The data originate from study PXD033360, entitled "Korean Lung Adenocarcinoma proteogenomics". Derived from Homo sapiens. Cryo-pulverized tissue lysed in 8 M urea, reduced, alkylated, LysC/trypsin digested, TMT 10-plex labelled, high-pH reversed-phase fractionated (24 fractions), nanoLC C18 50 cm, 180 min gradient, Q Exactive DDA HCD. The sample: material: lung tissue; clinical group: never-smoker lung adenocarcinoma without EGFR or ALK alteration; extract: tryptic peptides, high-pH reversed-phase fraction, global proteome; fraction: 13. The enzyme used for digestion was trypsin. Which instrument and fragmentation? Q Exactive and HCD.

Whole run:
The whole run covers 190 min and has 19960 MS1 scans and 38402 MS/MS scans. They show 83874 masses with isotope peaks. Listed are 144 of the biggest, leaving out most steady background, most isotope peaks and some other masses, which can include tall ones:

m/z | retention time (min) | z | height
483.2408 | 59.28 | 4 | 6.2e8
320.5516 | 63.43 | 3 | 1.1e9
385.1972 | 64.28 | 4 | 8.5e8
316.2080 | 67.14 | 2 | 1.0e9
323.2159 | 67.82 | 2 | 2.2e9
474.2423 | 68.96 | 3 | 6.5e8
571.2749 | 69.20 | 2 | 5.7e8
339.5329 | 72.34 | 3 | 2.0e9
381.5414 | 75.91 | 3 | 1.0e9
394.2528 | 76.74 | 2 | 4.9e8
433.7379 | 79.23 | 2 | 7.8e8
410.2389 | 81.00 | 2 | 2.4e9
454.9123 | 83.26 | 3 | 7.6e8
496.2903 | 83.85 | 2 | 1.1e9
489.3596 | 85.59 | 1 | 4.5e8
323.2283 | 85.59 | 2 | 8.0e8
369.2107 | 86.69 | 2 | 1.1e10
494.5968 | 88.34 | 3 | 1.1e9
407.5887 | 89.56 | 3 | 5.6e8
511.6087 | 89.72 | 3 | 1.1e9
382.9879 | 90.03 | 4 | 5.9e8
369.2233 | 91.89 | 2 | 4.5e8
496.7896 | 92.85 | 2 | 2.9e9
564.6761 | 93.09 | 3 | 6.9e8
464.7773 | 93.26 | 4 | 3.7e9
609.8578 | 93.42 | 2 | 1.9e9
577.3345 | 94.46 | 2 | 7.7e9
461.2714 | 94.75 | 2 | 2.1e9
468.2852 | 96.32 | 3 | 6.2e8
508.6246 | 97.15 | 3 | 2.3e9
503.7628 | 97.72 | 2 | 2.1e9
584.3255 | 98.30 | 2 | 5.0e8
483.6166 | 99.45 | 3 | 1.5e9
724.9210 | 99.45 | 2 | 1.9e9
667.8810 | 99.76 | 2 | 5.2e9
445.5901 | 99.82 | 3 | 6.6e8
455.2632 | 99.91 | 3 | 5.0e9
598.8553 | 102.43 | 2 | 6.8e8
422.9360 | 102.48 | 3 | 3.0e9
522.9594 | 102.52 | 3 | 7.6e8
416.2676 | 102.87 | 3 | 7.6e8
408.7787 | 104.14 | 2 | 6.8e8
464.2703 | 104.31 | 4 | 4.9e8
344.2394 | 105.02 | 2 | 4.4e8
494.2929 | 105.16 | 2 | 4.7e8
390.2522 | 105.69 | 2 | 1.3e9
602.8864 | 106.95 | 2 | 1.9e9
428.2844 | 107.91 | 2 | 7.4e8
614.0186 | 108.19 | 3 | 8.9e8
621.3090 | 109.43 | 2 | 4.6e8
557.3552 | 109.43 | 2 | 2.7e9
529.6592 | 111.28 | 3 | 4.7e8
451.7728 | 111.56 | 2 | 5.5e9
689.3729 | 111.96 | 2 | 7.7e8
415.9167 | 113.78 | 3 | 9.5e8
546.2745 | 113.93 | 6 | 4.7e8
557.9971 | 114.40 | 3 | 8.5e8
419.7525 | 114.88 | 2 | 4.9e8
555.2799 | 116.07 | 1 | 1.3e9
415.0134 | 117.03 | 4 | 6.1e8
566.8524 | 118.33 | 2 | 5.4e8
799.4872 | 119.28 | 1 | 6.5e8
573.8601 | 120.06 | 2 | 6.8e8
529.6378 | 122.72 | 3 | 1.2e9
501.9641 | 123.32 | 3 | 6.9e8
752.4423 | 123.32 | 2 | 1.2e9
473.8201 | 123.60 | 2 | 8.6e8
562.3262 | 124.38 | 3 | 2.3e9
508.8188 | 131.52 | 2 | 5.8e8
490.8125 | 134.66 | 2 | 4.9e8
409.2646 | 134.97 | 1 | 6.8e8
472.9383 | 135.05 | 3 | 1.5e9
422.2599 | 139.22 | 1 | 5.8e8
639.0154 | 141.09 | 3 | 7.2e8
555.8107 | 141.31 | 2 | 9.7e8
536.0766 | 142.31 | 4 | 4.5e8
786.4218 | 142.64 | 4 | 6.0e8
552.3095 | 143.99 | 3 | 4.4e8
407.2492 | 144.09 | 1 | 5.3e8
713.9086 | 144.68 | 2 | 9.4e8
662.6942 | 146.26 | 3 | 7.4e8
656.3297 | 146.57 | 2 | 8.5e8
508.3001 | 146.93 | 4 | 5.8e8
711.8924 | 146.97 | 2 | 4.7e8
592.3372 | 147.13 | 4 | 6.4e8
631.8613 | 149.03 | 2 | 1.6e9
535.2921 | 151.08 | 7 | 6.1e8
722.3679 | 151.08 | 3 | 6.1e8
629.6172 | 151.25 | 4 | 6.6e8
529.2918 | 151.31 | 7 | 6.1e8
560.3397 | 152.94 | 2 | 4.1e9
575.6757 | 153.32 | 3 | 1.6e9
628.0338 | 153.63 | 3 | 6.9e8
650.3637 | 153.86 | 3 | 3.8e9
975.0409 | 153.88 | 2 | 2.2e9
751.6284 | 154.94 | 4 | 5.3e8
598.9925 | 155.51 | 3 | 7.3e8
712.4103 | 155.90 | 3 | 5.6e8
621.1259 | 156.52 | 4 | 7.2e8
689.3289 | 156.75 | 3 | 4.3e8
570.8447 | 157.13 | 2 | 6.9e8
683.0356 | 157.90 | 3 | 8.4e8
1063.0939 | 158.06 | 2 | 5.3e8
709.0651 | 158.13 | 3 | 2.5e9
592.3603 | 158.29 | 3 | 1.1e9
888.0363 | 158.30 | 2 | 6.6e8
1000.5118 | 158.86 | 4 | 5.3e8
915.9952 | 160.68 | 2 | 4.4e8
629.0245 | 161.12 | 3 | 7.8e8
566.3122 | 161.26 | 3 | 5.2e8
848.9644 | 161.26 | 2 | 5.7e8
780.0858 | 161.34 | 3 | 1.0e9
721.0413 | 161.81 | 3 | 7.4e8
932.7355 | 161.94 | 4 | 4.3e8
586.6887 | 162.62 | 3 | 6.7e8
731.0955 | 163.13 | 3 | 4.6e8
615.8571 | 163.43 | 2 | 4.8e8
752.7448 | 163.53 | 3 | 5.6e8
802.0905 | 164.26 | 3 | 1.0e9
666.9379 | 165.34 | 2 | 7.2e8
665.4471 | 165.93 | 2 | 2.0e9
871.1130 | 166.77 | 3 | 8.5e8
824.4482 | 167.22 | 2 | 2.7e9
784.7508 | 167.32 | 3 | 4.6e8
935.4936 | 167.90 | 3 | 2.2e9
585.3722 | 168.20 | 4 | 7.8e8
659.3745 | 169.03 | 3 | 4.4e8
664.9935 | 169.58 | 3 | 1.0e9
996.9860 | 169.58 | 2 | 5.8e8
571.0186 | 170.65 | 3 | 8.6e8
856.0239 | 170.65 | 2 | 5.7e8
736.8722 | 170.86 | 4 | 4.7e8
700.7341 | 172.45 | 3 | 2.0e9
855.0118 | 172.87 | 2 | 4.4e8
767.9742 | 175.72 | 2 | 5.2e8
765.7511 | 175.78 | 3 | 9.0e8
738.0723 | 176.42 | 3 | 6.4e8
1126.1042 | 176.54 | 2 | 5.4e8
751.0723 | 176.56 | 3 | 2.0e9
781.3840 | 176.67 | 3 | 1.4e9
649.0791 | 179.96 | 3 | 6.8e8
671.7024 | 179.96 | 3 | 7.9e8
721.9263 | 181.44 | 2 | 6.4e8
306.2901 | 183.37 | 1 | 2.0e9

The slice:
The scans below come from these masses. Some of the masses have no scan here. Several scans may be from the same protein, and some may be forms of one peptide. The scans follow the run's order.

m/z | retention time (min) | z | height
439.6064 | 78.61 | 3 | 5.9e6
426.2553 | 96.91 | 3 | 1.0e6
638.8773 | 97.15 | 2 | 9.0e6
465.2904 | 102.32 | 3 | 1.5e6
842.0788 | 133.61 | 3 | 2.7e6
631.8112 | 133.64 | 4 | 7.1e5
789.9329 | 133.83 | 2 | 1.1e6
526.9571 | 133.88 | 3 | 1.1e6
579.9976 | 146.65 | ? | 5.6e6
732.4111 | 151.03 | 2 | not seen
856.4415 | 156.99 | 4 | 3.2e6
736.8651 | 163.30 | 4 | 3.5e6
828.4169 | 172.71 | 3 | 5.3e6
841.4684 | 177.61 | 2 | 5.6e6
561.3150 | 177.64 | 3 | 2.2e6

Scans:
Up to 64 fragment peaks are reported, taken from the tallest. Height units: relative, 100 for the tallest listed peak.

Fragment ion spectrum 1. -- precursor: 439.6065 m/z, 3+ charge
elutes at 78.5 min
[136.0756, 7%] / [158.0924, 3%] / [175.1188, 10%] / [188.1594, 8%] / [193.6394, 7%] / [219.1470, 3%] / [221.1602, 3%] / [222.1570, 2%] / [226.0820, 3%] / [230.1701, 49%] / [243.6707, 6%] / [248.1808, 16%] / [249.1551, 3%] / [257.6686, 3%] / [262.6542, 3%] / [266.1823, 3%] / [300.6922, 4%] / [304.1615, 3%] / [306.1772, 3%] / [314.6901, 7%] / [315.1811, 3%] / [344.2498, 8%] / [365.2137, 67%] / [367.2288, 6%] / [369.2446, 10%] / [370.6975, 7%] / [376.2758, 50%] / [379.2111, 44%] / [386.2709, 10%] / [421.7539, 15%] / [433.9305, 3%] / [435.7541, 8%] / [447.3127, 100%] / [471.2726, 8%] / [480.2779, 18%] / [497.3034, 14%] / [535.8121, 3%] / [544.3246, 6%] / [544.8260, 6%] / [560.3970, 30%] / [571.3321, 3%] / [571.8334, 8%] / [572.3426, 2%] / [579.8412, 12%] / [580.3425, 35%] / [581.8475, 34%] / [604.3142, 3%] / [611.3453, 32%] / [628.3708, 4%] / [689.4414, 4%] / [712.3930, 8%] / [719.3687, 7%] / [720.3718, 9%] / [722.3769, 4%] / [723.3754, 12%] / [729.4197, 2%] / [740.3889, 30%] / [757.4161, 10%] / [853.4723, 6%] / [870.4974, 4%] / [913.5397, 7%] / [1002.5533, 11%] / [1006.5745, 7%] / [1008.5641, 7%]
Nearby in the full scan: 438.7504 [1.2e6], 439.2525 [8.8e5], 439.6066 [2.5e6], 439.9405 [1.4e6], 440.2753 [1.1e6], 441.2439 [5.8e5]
ID: [TMT6plex]-RQNEIAK[TMT6plex] - 0.99
Peaks accounted for: 447.3127 is y2 | 376.2758 is y1 | 230.1701 is tag ion | 379.2111 is b4^2 | 611.3453 is b3-NH3 | 560.3970 is y3 | 740.3889 is b4-NH3 | 497.3034 is b2-NH3 | 757.4161 is b4 | 386.2709 is b1 | 435.7541 is b5^2 | 471.2726 is b6^2 | 193.6394 is b1^2 | 314.6901 is b3^2 | 370.6975 is b4-NH3^2 | 853.4723 is b5-NH3 | 628.3708 is b3 | 689.4414 is y4 | 870.4974 is b5 | 433.9305 is precursor-NH3^3 | 257.6686 is b2^2 | 306.1772 is b3-NH3^2 | 249.1551 is b2-NH3^2 | 729.4197 is a4

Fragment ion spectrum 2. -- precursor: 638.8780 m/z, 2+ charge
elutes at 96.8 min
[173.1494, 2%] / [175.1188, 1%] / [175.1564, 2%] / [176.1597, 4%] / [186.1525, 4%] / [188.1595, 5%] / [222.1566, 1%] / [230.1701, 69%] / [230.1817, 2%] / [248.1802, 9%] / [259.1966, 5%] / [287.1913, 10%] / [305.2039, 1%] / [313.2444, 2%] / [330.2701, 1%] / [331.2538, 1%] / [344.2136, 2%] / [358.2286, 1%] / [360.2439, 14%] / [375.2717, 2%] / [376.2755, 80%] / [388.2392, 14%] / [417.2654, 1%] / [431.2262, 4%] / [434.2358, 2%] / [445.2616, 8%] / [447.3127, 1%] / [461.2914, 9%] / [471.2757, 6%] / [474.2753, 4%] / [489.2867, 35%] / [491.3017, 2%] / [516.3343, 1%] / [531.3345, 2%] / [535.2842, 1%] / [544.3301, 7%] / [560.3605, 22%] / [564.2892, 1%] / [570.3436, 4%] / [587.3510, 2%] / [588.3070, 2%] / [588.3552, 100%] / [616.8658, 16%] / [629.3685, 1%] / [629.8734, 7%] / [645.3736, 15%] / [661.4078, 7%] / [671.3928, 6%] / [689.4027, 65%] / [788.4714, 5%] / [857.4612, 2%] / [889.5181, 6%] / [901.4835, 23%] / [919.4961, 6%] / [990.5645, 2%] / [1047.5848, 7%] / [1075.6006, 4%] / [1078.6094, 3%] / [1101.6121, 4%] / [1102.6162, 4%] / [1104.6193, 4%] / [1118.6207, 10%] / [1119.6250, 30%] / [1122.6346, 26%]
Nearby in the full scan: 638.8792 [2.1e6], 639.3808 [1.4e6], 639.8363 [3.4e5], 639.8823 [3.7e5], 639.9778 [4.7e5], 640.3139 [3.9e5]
ID: [TMT6plex]-GTTVTPDK[TMT6plex] - 0.99
Peaks accounted for: 588.3552 is b4 | 376.2755 is y1 | 230.1701 is tag ion | 689.4027 is b5 | 489.2867 is b3 | 901.4835 is b7 | 560.3605 is a4 | 388.2392 is b2 | 360.2439 is a2 | 287.1913 is b1 | 461.2914 is a3 | 445.2616 is y6^2 | 661.4078 is a5 | 629.8734 is precursor-H2O^2 | 889.5181 is y6 | 471.2757 is b3-H2O | 671.3928 is b5-H2O | 259.1966 is a1 | 788.4714 is y5 | 570.3436 is b4-H2O | 474.2753 is y2-NH3 | 491.3017 is y2 | 990.5645 is y7

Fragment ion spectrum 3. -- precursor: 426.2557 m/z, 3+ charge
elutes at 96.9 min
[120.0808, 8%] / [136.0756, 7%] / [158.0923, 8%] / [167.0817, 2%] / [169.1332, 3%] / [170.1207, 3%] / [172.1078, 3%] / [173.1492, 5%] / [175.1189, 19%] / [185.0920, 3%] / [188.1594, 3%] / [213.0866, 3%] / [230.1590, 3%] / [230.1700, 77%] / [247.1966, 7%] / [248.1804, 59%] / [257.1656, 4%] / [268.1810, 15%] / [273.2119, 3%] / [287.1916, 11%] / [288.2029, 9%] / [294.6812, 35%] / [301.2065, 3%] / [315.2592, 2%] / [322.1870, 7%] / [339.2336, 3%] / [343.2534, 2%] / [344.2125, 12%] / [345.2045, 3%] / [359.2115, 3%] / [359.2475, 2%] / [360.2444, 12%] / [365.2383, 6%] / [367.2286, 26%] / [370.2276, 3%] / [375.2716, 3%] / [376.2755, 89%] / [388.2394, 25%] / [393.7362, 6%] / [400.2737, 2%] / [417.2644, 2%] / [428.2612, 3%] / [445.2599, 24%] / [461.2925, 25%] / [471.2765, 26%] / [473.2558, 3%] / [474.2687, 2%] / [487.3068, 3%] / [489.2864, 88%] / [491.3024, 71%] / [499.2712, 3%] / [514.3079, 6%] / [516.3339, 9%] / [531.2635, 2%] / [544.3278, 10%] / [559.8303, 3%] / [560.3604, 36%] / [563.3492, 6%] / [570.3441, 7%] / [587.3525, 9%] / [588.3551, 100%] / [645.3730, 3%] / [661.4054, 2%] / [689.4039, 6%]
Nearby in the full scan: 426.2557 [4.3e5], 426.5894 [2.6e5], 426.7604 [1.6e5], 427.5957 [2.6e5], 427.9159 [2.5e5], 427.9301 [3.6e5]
The same neutral mass as scan 2, in a different charge state and at about the same time. Shared peaks include that scan's b1, b2, b3, b4, b5, y1, y2 and y6^2.
ID: [TMT6plex]-GTTVTPDK[TMT6plex] - 0.99
Peaks accounted for: 588.3551 is b4 | 376.2755 is y1 | 489.2864 is b3 | 230.1700 is tag ion | 491.3024 is y2 | 560.3604 is a4 | 294.6812 is y3^2 | 471.2765 is b3-H2O | 388.2394 is b2 | 461.2925 is a3 | 445.2599 is y6^2 | 360.2444 is a2 | 287.1916 is b1 | 570.3441 is b4-H2O | 689.4039 is b5 | 345.2045 is y4^2 | 370.2276 is b2-H2O | 185.0920 is internal PD-CO | 213.0866 is internal PD | 661.4054 is a5 | 359.2475 is y1-NH3

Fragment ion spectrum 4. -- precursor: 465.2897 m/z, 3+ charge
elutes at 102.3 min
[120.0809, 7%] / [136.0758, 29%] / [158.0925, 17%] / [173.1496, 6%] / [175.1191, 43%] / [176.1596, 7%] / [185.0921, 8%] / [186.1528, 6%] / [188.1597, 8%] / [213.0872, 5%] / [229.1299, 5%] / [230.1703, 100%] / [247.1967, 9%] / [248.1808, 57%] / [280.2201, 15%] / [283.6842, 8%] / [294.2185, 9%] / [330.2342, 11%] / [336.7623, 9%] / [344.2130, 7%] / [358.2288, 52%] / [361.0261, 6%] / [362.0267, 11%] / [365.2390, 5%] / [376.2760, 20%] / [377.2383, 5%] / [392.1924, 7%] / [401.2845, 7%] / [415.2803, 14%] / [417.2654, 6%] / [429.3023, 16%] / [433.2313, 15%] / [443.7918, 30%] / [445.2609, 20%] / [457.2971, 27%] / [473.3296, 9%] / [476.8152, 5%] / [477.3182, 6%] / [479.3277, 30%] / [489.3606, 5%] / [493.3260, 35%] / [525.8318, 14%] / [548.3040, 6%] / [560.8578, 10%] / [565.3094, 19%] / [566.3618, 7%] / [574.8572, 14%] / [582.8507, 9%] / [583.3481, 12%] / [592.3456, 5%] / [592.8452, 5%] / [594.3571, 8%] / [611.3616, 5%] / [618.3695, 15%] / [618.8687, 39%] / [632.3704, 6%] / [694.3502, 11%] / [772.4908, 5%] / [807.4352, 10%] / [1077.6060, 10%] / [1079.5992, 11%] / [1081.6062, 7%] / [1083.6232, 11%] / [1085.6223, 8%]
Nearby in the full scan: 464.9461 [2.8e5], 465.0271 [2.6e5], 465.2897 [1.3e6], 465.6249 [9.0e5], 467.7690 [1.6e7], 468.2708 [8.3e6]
ID: [TMT6plex]-K[TMT6plex]IEGVYAR - 0.99
Peaks accounted for: 230.1703 is tag ion | 175.1191 is y1 | 493.3260 is b5^2 | 443.7918 is b4^2 | 136.0758 is Y immonium | 565.3094 is y5 | 158.0925 is y1-NH3 | 574.8572 is b6^2 | 415.2803 is b3^2 | 694.3502 is y6 | 807.4352 is y7 | 294.2185 is b1^2 | 392.1924 is y3-NH3 | 229.1299 is y2-NH3

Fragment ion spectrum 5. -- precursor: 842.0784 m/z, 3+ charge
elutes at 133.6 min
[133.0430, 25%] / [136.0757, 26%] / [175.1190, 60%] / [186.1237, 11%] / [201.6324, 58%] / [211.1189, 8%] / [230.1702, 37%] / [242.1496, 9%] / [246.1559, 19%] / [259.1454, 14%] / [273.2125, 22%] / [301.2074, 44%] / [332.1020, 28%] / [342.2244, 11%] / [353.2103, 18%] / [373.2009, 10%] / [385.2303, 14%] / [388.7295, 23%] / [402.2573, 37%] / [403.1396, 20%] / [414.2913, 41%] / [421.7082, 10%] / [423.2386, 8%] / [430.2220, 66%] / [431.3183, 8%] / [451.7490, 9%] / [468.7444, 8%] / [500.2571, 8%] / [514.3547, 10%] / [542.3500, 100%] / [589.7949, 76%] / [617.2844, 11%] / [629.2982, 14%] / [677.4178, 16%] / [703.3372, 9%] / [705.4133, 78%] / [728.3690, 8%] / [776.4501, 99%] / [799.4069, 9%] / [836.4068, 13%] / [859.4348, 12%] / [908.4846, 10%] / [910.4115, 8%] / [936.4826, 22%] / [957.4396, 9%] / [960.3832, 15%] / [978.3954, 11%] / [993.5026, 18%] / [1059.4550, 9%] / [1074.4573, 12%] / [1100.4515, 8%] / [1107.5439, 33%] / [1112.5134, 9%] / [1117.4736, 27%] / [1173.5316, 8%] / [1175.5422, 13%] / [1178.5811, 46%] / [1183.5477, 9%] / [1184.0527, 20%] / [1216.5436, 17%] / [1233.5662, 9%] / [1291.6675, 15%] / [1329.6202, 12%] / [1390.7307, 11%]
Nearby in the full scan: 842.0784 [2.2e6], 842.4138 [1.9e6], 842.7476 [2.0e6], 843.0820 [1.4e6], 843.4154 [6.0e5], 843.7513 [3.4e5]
ID: [TMT6plex]-ALQYAC[Carbamidomethyl]GNALVC[Carbamidomethyl]DNVEDARR - 0.99
Peaks accounted for: 542.3500 is b3 | 776.4501 is b5 | 705.4133 is b4 | 430.2220 is y7^2 | 175.1190 is y1 | 201.6324 is y3^2 | 1178.5811 is b9 | 301.2074 is b1 | 414.2913 is b2 | 402.2573 is y3 | 230.1702 is tag ion | 1107.5439 is b8 | 332.1020 is internal C[Carbamidomethyl]GN | 1117.4736 is y9-NH3 | 136.0757 is Y immonium | 133.0430 is C(cam) immonium | 936.4826 is b6 | 273.2125 is a1 | 403.1396 is internal AC[Carbamidomethyl]GN | 993.5026 is b7 | 1216.5436 is y10-NH3 | 677.4178 is a4 | 1291.6675 is b10 | 629.2982 is y5-NH3 | 259.1454 is y4^2 | 385.2303 is y3-NH3 | 836.4068 is precursor-NH3^3 | 859.4348 is y7 | 1329.6202 is y11-NH3 | 617.2844 is y10^2 | 1390.7307 is b11 | 514.3547 is a3 | 373.2009 is y6^2 | 908.4846 is a6 | 421.7082 is y7-NH3^2 | 242.1496 is internal LQ | 1233.5662 is y10 | 957.4396 is y8-NH3 | 1112.5134 is y19^2 | 500.2571 is y4-NH3 | 910.4115 is y16^2 | 728.3690 is y6-NH3

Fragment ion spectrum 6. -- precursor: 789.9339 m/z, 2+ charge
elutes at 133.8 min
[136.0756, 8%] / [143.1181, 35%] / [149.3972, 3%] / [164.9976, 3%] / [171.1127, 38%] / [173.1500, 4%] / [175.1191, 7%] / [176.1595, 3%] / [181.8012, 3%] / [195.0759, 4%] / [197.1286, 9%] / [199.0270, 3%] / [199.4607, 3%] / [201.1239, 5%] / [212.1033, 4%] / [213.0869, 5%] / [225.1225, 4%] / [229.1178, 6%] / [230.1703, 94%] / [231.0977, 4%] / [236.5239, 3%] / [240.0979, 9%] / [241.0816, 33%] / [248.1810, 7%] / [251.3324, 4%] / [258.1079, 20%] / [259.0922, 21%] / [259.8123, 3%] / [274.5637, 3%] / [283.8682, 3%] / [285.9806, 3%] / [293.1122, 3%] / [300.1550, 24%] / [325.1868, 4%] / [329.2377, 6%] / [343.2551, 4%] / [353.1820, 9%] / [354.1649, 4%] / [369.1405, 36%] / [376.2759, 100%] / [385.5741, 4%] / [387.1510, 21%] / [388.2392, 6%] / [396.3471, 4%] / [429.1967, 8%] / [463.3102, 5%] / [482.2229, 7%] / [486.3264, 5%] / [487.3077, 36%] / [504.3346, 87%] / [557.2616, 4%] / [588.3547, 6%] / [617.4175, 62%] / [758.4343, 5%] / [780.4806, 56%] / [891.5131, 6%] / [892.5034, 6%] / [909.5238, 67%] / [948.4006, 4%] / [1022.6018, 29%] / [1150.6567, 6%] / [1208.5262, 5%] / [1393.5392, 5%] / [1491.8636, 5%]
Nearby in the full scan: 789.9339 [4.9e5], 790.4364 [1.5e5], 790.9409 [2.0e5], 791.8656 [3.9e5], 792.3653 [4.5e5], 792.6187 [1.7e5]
ID: AVEEQIEYLQK[TMT6plex] - 0.99
Peaks accounted for: 376.2759 is y1 | 230.1703 is tag ion | 504.3346 is y2 | 909.5238 is y5 | 617.4175 is y3 | 780.4806 is y4 | 171.1127 is b2 | 369.1405 is internal EEQ-H2O | 487.3077 is y2-NH3 | 143.1181 is a2 | 241.0816 is internal EE-H2O | 1022.6018 is y6 | 300.1550 is b3 | 387.1510 is internal EEQ | 259.0922 is internal EE | 258.1079 is internal EQ | 240.0979 is internal EQ-H2O | 429.1967 is b4 | 136.0756 is Y immonium | 891.5131 is y5-H2O | 892.5034 is y5-NH3 | 229.1178 is internal VE | 1150.6567 is y7 | 486.3264 is y2-H2O | 201.1239 is internal VE-CO | 557.2616 is b5 | 231.0977 is internal EE-CO | 293.1122 is internal EY

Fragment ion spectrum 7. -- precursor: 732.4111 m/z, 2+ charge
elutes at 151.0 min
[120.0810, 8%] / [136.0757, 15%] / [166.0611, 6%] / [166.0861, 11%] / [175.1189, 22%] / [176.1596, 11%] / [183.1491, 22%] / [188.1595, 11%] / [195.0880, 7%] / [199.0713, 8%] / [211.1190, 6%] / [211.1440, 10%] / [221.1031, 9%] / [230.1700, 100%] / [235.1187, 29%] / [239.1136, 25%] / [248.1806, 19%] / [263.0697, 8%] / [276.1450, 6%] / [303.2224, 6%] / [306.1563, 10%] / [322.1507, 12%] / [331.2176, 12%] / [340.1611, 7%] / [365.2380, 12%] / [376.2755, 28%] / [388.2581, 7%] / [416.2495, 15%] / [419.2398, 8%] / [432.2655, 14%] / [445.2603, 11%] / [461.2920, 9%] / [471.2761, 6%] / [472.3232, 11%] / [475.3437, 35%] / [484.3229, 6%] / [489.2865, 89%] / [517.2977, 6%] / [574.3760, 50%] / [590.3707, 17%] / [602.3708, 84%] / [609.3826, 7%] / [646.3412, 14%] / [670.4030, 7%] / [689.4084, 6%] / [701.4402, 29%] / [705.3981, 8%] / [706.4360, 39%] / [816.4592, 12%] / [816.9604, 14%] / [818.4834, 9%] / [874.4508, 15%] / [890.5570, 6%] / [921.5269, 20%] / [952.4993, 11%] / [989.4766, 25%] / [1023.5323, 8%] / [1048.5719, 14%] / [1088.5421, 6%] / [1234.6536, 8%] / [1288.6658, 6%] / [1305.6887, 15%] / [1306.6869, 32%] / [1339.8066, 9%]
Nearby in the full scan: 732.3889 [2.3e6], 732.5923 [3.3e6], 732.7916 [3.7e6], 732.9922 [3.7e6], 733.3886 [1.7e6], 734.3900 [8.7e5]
ID: [TMT6plex]-WTELDDVK[TMT6plex] - 0.99
Peaks accounted for: 230.1700 is tag ion | 475.3437 is y2 | 376.2755 is y1 | 989.4766 is b6 | 590.3707 is y3 | 416.2495 is b1 | 874.4508 is b5 | 646.3412 is b3 | 1048.5719 is y7 | 818.4834 is y5 | 705.3981 is y4 | 388.2581 is a1 | 517.2977 is b2 | 1088.5421 is b7

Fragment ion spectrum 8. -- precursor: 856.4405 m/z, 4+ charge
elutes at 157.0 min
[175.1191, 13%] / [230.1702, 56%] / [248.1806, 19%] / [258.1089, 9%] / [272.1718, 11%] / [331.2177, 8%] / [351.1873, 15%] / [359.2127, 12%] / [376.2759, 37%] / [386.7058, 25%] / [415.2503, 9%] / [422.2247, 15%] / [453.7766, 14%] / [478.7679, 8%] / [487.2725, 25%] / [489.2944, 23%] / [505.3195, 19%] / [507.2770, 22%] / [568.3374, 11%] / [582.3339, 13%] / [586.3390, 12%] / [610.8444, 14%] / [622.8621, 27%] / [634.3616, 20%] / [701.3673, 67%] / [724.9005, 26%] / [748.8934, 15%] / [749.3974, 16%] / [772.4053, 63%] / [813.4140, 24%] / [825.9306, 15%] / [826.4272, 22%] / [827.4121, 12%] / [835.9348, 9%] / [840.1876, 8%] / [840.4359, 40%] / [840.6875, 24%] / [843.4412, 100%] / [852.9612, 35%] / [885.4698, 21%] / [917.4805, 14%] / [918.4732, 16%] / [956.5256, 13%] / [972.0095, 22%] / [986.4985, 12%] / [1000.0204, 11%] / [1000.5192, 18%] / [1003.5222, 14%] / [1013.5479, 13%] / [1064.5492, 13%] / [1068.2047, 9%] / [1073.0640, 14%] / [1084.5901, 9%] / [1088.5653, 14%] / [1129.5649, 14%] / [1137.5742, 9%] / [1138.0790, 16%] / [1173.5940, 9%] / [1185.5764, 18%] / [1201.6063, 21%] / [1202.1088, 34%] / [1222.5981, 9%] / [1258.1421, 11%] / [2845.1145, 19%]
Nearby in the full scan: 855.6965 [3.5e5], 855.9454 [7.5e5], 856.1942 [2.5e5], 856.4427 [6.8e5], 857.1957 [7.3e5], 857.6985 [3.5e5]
ID: [TMT6plex]-EQVDAALGAEEM[Oxidation]VEMLTDRNLNLEEK[TMT6plex] via the M+1 peak - 0.98
Peaks accounted for: 843.4412 is b6 | 701.3673 is b4 | 772.4053 is b5 | 230.1702 is tag ion | 840.4359 is precursor-CH4SO^4+i | 376.2759 is y1 | 852.9612 is y12^2 | 622.8621 is y8^2 | 487.2725 is b2 | 840.6875 is precursor-CH4SO^4+2i | 634.3616 is y3 | 505.3195 is y2 | 917.4805 is y13^2 | 1013.5479 is b8 | 956.5256 is b7 | 359.2127 is b1 | 586.3390 is b3 | 1084.5901 is b9 | 258.1089 is internal DAA | 331.2177 is a1 | 840.1876 is precursor-CH4SO^4

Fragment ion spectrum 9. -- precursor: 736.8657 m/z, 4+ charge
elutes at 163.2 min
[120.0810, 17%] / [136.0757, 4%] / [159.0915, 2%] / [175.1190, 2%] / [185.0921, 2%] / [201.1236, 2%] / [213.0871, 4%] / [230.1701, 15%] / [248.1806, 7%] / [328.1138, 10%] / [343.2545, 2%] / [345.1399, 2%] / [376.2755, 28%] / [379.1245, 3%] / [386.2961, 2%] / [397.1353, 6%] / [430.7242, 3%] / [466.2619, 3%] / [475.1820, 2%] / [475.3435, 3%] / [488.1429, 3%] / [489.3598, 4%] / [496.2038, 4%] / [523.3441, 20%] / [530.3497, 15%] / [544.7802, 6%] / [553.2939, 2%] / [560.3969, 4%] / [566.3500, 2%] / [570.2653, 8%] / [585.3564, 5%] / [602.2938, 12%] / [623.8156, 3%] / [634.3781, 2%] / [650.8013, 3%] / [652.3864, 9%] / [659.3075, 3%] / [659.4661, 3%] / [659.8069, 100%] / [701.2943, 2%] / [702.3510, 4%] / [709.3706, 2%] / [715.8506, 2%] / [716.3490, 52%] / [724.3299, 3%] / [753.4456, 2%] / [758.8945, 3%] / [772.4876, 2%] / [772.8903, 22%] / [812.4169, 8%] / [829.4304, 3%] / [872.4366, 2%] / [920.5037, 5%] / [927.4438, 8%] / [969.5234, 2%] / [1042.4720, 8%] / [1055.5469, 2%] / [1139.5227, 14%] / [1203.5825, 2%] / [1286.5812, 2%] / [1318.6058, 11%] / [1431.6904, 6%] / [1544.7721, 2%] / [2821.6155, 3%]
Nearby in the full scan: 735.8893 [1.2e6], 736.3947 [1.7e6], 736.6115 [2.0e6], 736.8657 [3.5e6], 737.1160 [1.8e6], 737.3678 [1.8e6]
ID: [TMT6plex]-DRTSGNVEDDLIIFPDDC[Carbamidomethyl]EFK[TMT6plex] via the M+1 peak - 0.99
Peaks accounted for: 659.8069 is b10^2 | 716.3490 is b11^2 | 376.2755 is y1 | 772.8903 is b12^2 | 523.3441 is y2 | 120.0810 is F immonium | 230.1701 is tag ion | 1139.5227 is y7 | 602.2938 is b9^2 | 1318.6058 is b10 | 328.1138 is internal PDD | 652.3864 is y3 | 570.2653 is y7^2 | 812.4169 is y4 | 1042.4720 is y6 | 927.4438 is y5 | 544.7802 is b8^2 | 1431.6904 is b11 | 213.0871 is internal PD | 650.8013 is b10-H2O^2 | 829.4304 is b13^2 | 430.7242 is b6^2 | 488.1429 is internal PDDC[Carbamidomethyl] | 1544.7721 is b12 | 634.3781 is y3-H2O | 185.0921 is internal PD-CO | 1286.5812 is y8 | 1203.5825 is b9 | 475.1820 is internal FPDD

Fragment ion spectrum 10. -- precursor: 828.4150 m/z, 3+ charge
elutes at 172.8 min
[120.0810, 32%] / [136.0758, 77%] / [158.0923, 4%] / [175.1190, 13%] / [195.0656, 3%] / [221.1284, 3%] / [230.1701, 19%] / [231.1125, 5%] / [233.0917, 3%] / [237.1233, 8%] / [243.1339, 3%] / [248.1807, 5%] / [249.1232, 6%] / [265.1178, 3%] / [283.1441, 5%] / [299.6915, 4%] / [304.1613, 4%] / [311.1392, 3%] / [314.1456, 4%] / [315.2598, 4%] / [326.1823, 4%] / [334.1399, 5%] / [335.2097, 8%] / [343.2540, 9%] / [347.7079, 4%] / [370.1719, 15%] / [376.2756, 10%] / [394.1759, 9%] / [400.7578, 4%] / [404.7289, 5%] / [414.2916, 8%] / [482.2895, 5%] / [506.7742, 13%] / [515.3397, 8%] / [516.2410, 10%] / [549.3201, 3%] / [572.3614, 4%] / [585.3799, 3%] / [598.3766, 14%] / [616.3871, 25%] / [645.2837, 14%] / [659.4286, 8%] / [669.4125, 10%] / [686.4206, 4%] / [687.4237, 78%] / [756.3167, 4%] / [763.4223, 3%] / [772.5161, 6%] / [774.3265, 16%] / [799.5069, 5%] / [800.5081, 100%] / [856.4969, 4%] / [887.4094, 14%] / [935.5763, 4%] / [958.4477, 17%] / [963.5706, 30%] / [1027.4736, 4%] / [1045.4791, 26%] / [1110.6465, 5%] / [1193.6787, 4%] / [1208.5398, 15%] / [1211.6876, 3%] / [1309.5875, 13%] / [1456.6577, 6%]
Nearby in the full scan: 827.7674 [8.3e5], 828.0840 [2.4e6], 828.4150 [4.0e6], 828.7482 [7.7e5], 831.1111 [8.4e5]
ID: [TMT6plex]-LATTALYFTYSALEEEM[Oxidation]ER - 0.99
Peaks accounted for: 800.5081 is b6 | 687.4237 is b5 | 136.0758 is Y immonium | 120.0810 is F immonium | 963.5706 is b7 | 1045.4791 is y9-CH4SO | 616.3871 is b4 | 230.1701 is tag ion | 958.4477 is y8-CH4SO | 774.3265 is y6-CH4SO | 1208.5398 is y10-CH4SO | 645.2837 is y5-CH4SO | 887.4094 is y7-CH4SO | 598.3766 is b4-H2O | 175.1190 is y1 | 1309.5875 is y11-CH4SO | 669.4125 is b5-H2O | 516.2410 is y4-CH4SO | 343.2540 is b1 | 515.3397 is b3 | 237.1233 is internal TY-CO | 659.4286 is a5 | 414.2916 is b2 | 1456.6577 is y12-CH4SO | 772.5161 is a6 | 249.1232 is internal FT | 1110.6465 is b8 | 283.1441 is internal YF-CO | 231.1125 is internal FT-H2O | 1193.6787 is b9-H2O | 315.2598 is a1 | 935.5763 is a7 | 158.0923 is y1-NH3 | 304.1613 is y2 | 243.1339 is internal LE | 221.1284 is internal FT-CO | 311.1392 is internal YF | 1211.6876 is b9 | 265.1178 is internal TY

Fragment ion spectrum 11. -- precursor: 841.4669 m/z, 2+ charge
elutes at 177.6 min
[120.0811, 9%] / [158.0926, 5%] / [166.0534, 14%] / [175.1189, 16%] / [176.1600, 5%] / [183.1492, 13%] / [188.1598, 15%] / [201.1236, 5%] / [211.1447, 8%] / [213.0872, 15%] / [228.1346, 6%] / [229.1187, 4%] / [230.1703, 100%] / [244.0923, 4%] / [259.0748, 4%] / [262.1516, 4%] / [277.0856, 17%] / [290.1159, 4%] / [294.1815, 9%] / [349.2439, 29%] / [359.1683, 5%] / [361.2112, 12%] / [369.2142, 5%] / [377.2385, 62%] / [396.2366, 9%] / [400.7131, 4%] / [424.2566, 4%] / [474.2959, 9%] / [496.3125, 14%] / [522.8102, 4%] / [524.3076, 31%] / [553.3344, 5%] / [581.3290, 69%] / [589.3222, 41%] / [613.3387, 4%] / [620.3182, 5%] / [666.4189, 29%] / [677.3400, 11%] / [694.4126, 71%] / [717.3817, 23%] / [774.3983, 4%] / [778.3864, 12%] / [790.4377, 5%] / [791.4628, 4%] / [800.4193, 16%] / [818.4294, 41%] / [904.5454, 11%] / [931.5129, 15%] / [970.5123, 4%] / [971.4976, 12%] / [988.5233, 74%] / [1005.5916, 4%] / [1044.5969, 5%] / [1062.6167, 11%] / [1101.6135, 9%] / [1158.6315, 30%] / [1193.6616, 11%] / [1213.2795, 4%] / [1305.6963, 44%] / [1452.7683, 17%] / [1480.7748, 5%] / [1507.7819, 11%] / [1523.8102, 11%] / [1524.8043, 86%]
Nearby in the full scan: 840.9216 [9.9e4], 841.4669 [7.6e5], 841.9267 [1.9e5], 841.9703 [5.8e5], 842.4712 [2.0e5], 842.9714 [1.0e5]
ID: [TMT6plex]-FFGLPITGMLNSR - 0.99
Peaks accounted for: 230.1703 is tag ion | 988.5233 is y9 | 694.4126 is b4 | 581.3290 is b3 | 377.2385 is b1 | 1305.6963 is y12 | 524.3076 is b2 | 1158.6315 is y11 | 666.4189 is a4 | 349.2439 is a1 | 175.1189 is y1 | 496.3125 is a2 | 183.1492 is internal LP-CO | 778.3864 is y7 | 971.4976 is y9-NH3 | 677.3400 is y6 | 1062.6167 is b8 | 1193.6616 is b9 | 904.5454 is b6 | 120.0811 is F immonium | 1101.6135 is y10 | 211.1447 is internal LP | 228.1346 is internal LN | 369.2142 is internal PITG | 553.3344 is a3 | 158.0926 is y1-NH3 | 359.1683 is y3-NH3 | 620.3182 is y5 | 613.3387 is internal PITGML | 290.1159 is internal TGM | 262.1516 is y2 | 791.4628 is b5 | 970.5123 is y9-H2O | 1005.5916 is b7
Probably mixed in: [TMT6plex]-MLDQTLLDLNEM[Oxidation]/2 at m/z 840.92, with 166.0534 is y1 | 474.2959 is b2 | 589.3222 is b3 | 717.3817 is b4 | 818.4294 is b5 | 931.5129 is b6 | 1044.5969 is b7

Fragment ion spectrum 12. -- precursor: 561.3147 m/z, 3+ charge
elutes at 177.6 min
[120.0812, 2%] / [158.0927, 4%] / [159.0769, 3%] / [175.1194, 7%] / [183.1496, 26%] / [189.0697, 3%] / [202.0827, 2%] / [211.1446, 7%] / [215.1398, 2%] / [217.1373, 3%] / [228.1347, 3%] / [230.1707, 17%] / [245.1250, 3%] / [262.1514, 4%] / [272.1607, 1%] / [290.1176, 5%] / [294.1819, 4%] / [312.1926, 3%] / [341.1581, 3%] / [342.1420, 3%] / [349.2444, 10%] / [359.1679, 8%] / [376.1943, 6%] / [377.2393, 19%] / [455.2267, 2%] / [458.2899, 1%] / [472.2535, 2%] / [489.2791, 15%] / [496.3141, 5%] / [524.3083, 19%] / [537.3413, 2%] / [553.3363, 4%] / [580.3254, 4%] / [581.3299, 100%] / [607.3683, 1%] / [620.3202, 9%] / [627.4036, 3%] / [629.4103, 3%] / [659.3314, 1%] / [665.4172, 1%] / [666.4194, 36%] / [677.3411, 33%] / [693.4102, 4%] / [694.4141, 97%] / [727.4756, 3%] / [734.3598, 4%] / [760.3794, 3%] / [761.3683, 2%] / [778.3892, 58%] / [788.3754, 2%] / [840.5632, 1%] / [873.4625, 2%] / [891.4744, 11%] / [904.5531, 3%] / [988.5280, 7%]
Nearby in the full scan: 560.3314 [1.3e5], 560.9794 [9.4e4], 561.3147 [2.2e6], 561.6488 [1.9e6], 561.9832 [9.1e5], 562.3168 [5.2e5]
The same neutral mass as scan 11, in a different charge state and at about the same time. Recurring here: that scan's b4, b6, y1, y2, y5, y6, y7 and y9.
ID: [TMT6plex]-FFGLPITGMLNSR - 0.99
Peaks accounted for: 581.3299 is b3 | 694.4141 is b4 | 778.3892 is y7 | 666.4194 is a4 | 677.3411 is y6 | 183.1496 is internal LP-CO | 524.3083 is b2 | 377.2393 is b1 | 230.1707 is tag ion | 489.2791 is y4 | 891.4744 is y8 | 349.2444 is a1 | 620.3202 is y5 | 359.1679 is y3-NH3 | 211.1446 is internal LP | 988.5280 is y9 | 175.1194 is y1 | 376.1943 is y3 | 290.1176 is internal TGM | 496.3141 is a2 | 158.0927 is y1-NH3 | 553.3363 is a3 | 262.1514 is y2 | 294.1819 is internal PIT-H2O | 312.1926 is internal PIT | 760.3794 is y7-H2O | 228.1347 is internal LN | 159.0769 is internal TG | 245.1250 is y2-NH3 | 904.5531 is b6 | 189.0697 is internal GM | 472.2535 is y4-NH3 | 761.3683 is y7-NH3 | 120.0812 is F immonium | 215.1398 is internal IT | 202.0827 is internal NS | 873.4625 is y8-H2O | 659.3314 is y6-H2O | 272.1607 is internal ITG

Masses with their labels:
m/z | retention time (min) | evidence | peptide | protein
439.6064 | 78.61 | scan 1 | [TMT6plex]-RQNEIAK[TMT6plex] | SMC1A
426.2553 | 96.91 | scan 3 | [TMT6plex]-GTTVTPDK[TMT6plex] | ADRM1
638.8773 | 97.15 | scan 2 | [TMT6plex]-GTTVTPDK[TMT6plex] | ADRM1
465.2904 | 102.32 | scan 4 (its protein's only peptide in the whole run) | [TMT6plex]-K[TMT6plex]IEGVYAR | RPL35A (rests on one peptide)
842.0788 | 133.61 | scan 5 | [TMT6plex]-ALQYAC[Carbamidomethyl]GNALVC[Carbamidomethyl]DNVEDARR | SMC1A
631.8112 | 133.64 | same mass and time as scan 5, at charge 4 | [TMT6plex]-ALQYAC[Carbamidomethyl]GNALVC[Carbamidomethyl]DNVEDARR | SMC1A
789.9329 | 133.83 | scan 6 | AVEEQIEYLQK[TMT6plex] | RNF20
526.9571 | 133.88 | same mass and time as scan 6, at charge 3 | AVEEQIEYLQK[TMT6plex] | RNF20
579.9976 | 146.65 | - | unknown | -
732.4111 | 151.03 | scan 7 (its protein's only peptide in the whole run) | [TMT6plex]-WTELDDVK[TMT6plex] | COL17A1 (rests on one peptide)
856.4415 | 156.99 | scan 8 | [TMT6plex]-EQVDAALGAEEM[Oxidation]VEMLTDRNLNLEEK[TMT6plex] via the M+1 peak | DCTN1
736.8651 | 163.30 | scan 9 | [TMT6plex]-DRTSGNVEDDLIIFPDDC[Carbamidomethyl]EFK[TMT6plex] via the M+1 peak | ADRM1
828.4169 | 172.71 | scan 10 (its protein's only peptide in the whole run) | [TMT6plex]-LATTALYFTYSALEEEM[Oxidation]ER | HMOX2 (rests on one peptide)
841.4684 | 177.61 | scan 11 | [TMT6plex]-FFGLPITGMLNSR | MMP7
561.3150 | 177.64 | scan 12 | [TMT6plex]-FFGLPITGMLNSR | MMP7

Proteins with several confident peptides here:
- Scans 1 and 5: 2 peptides of Structural maintenance of chromosomes protein 1A (SMC1A, Q14683). These scans cover residues 608-627 and 799-805 of its 1233 residues.
- Scans 2, 3 and 9: 2 peptides of Proteasomal ubiquitin receptor ADRM1 (ADRM1, Q16186). These scans cover residues 35-42 and 63-83 of its 407 residues.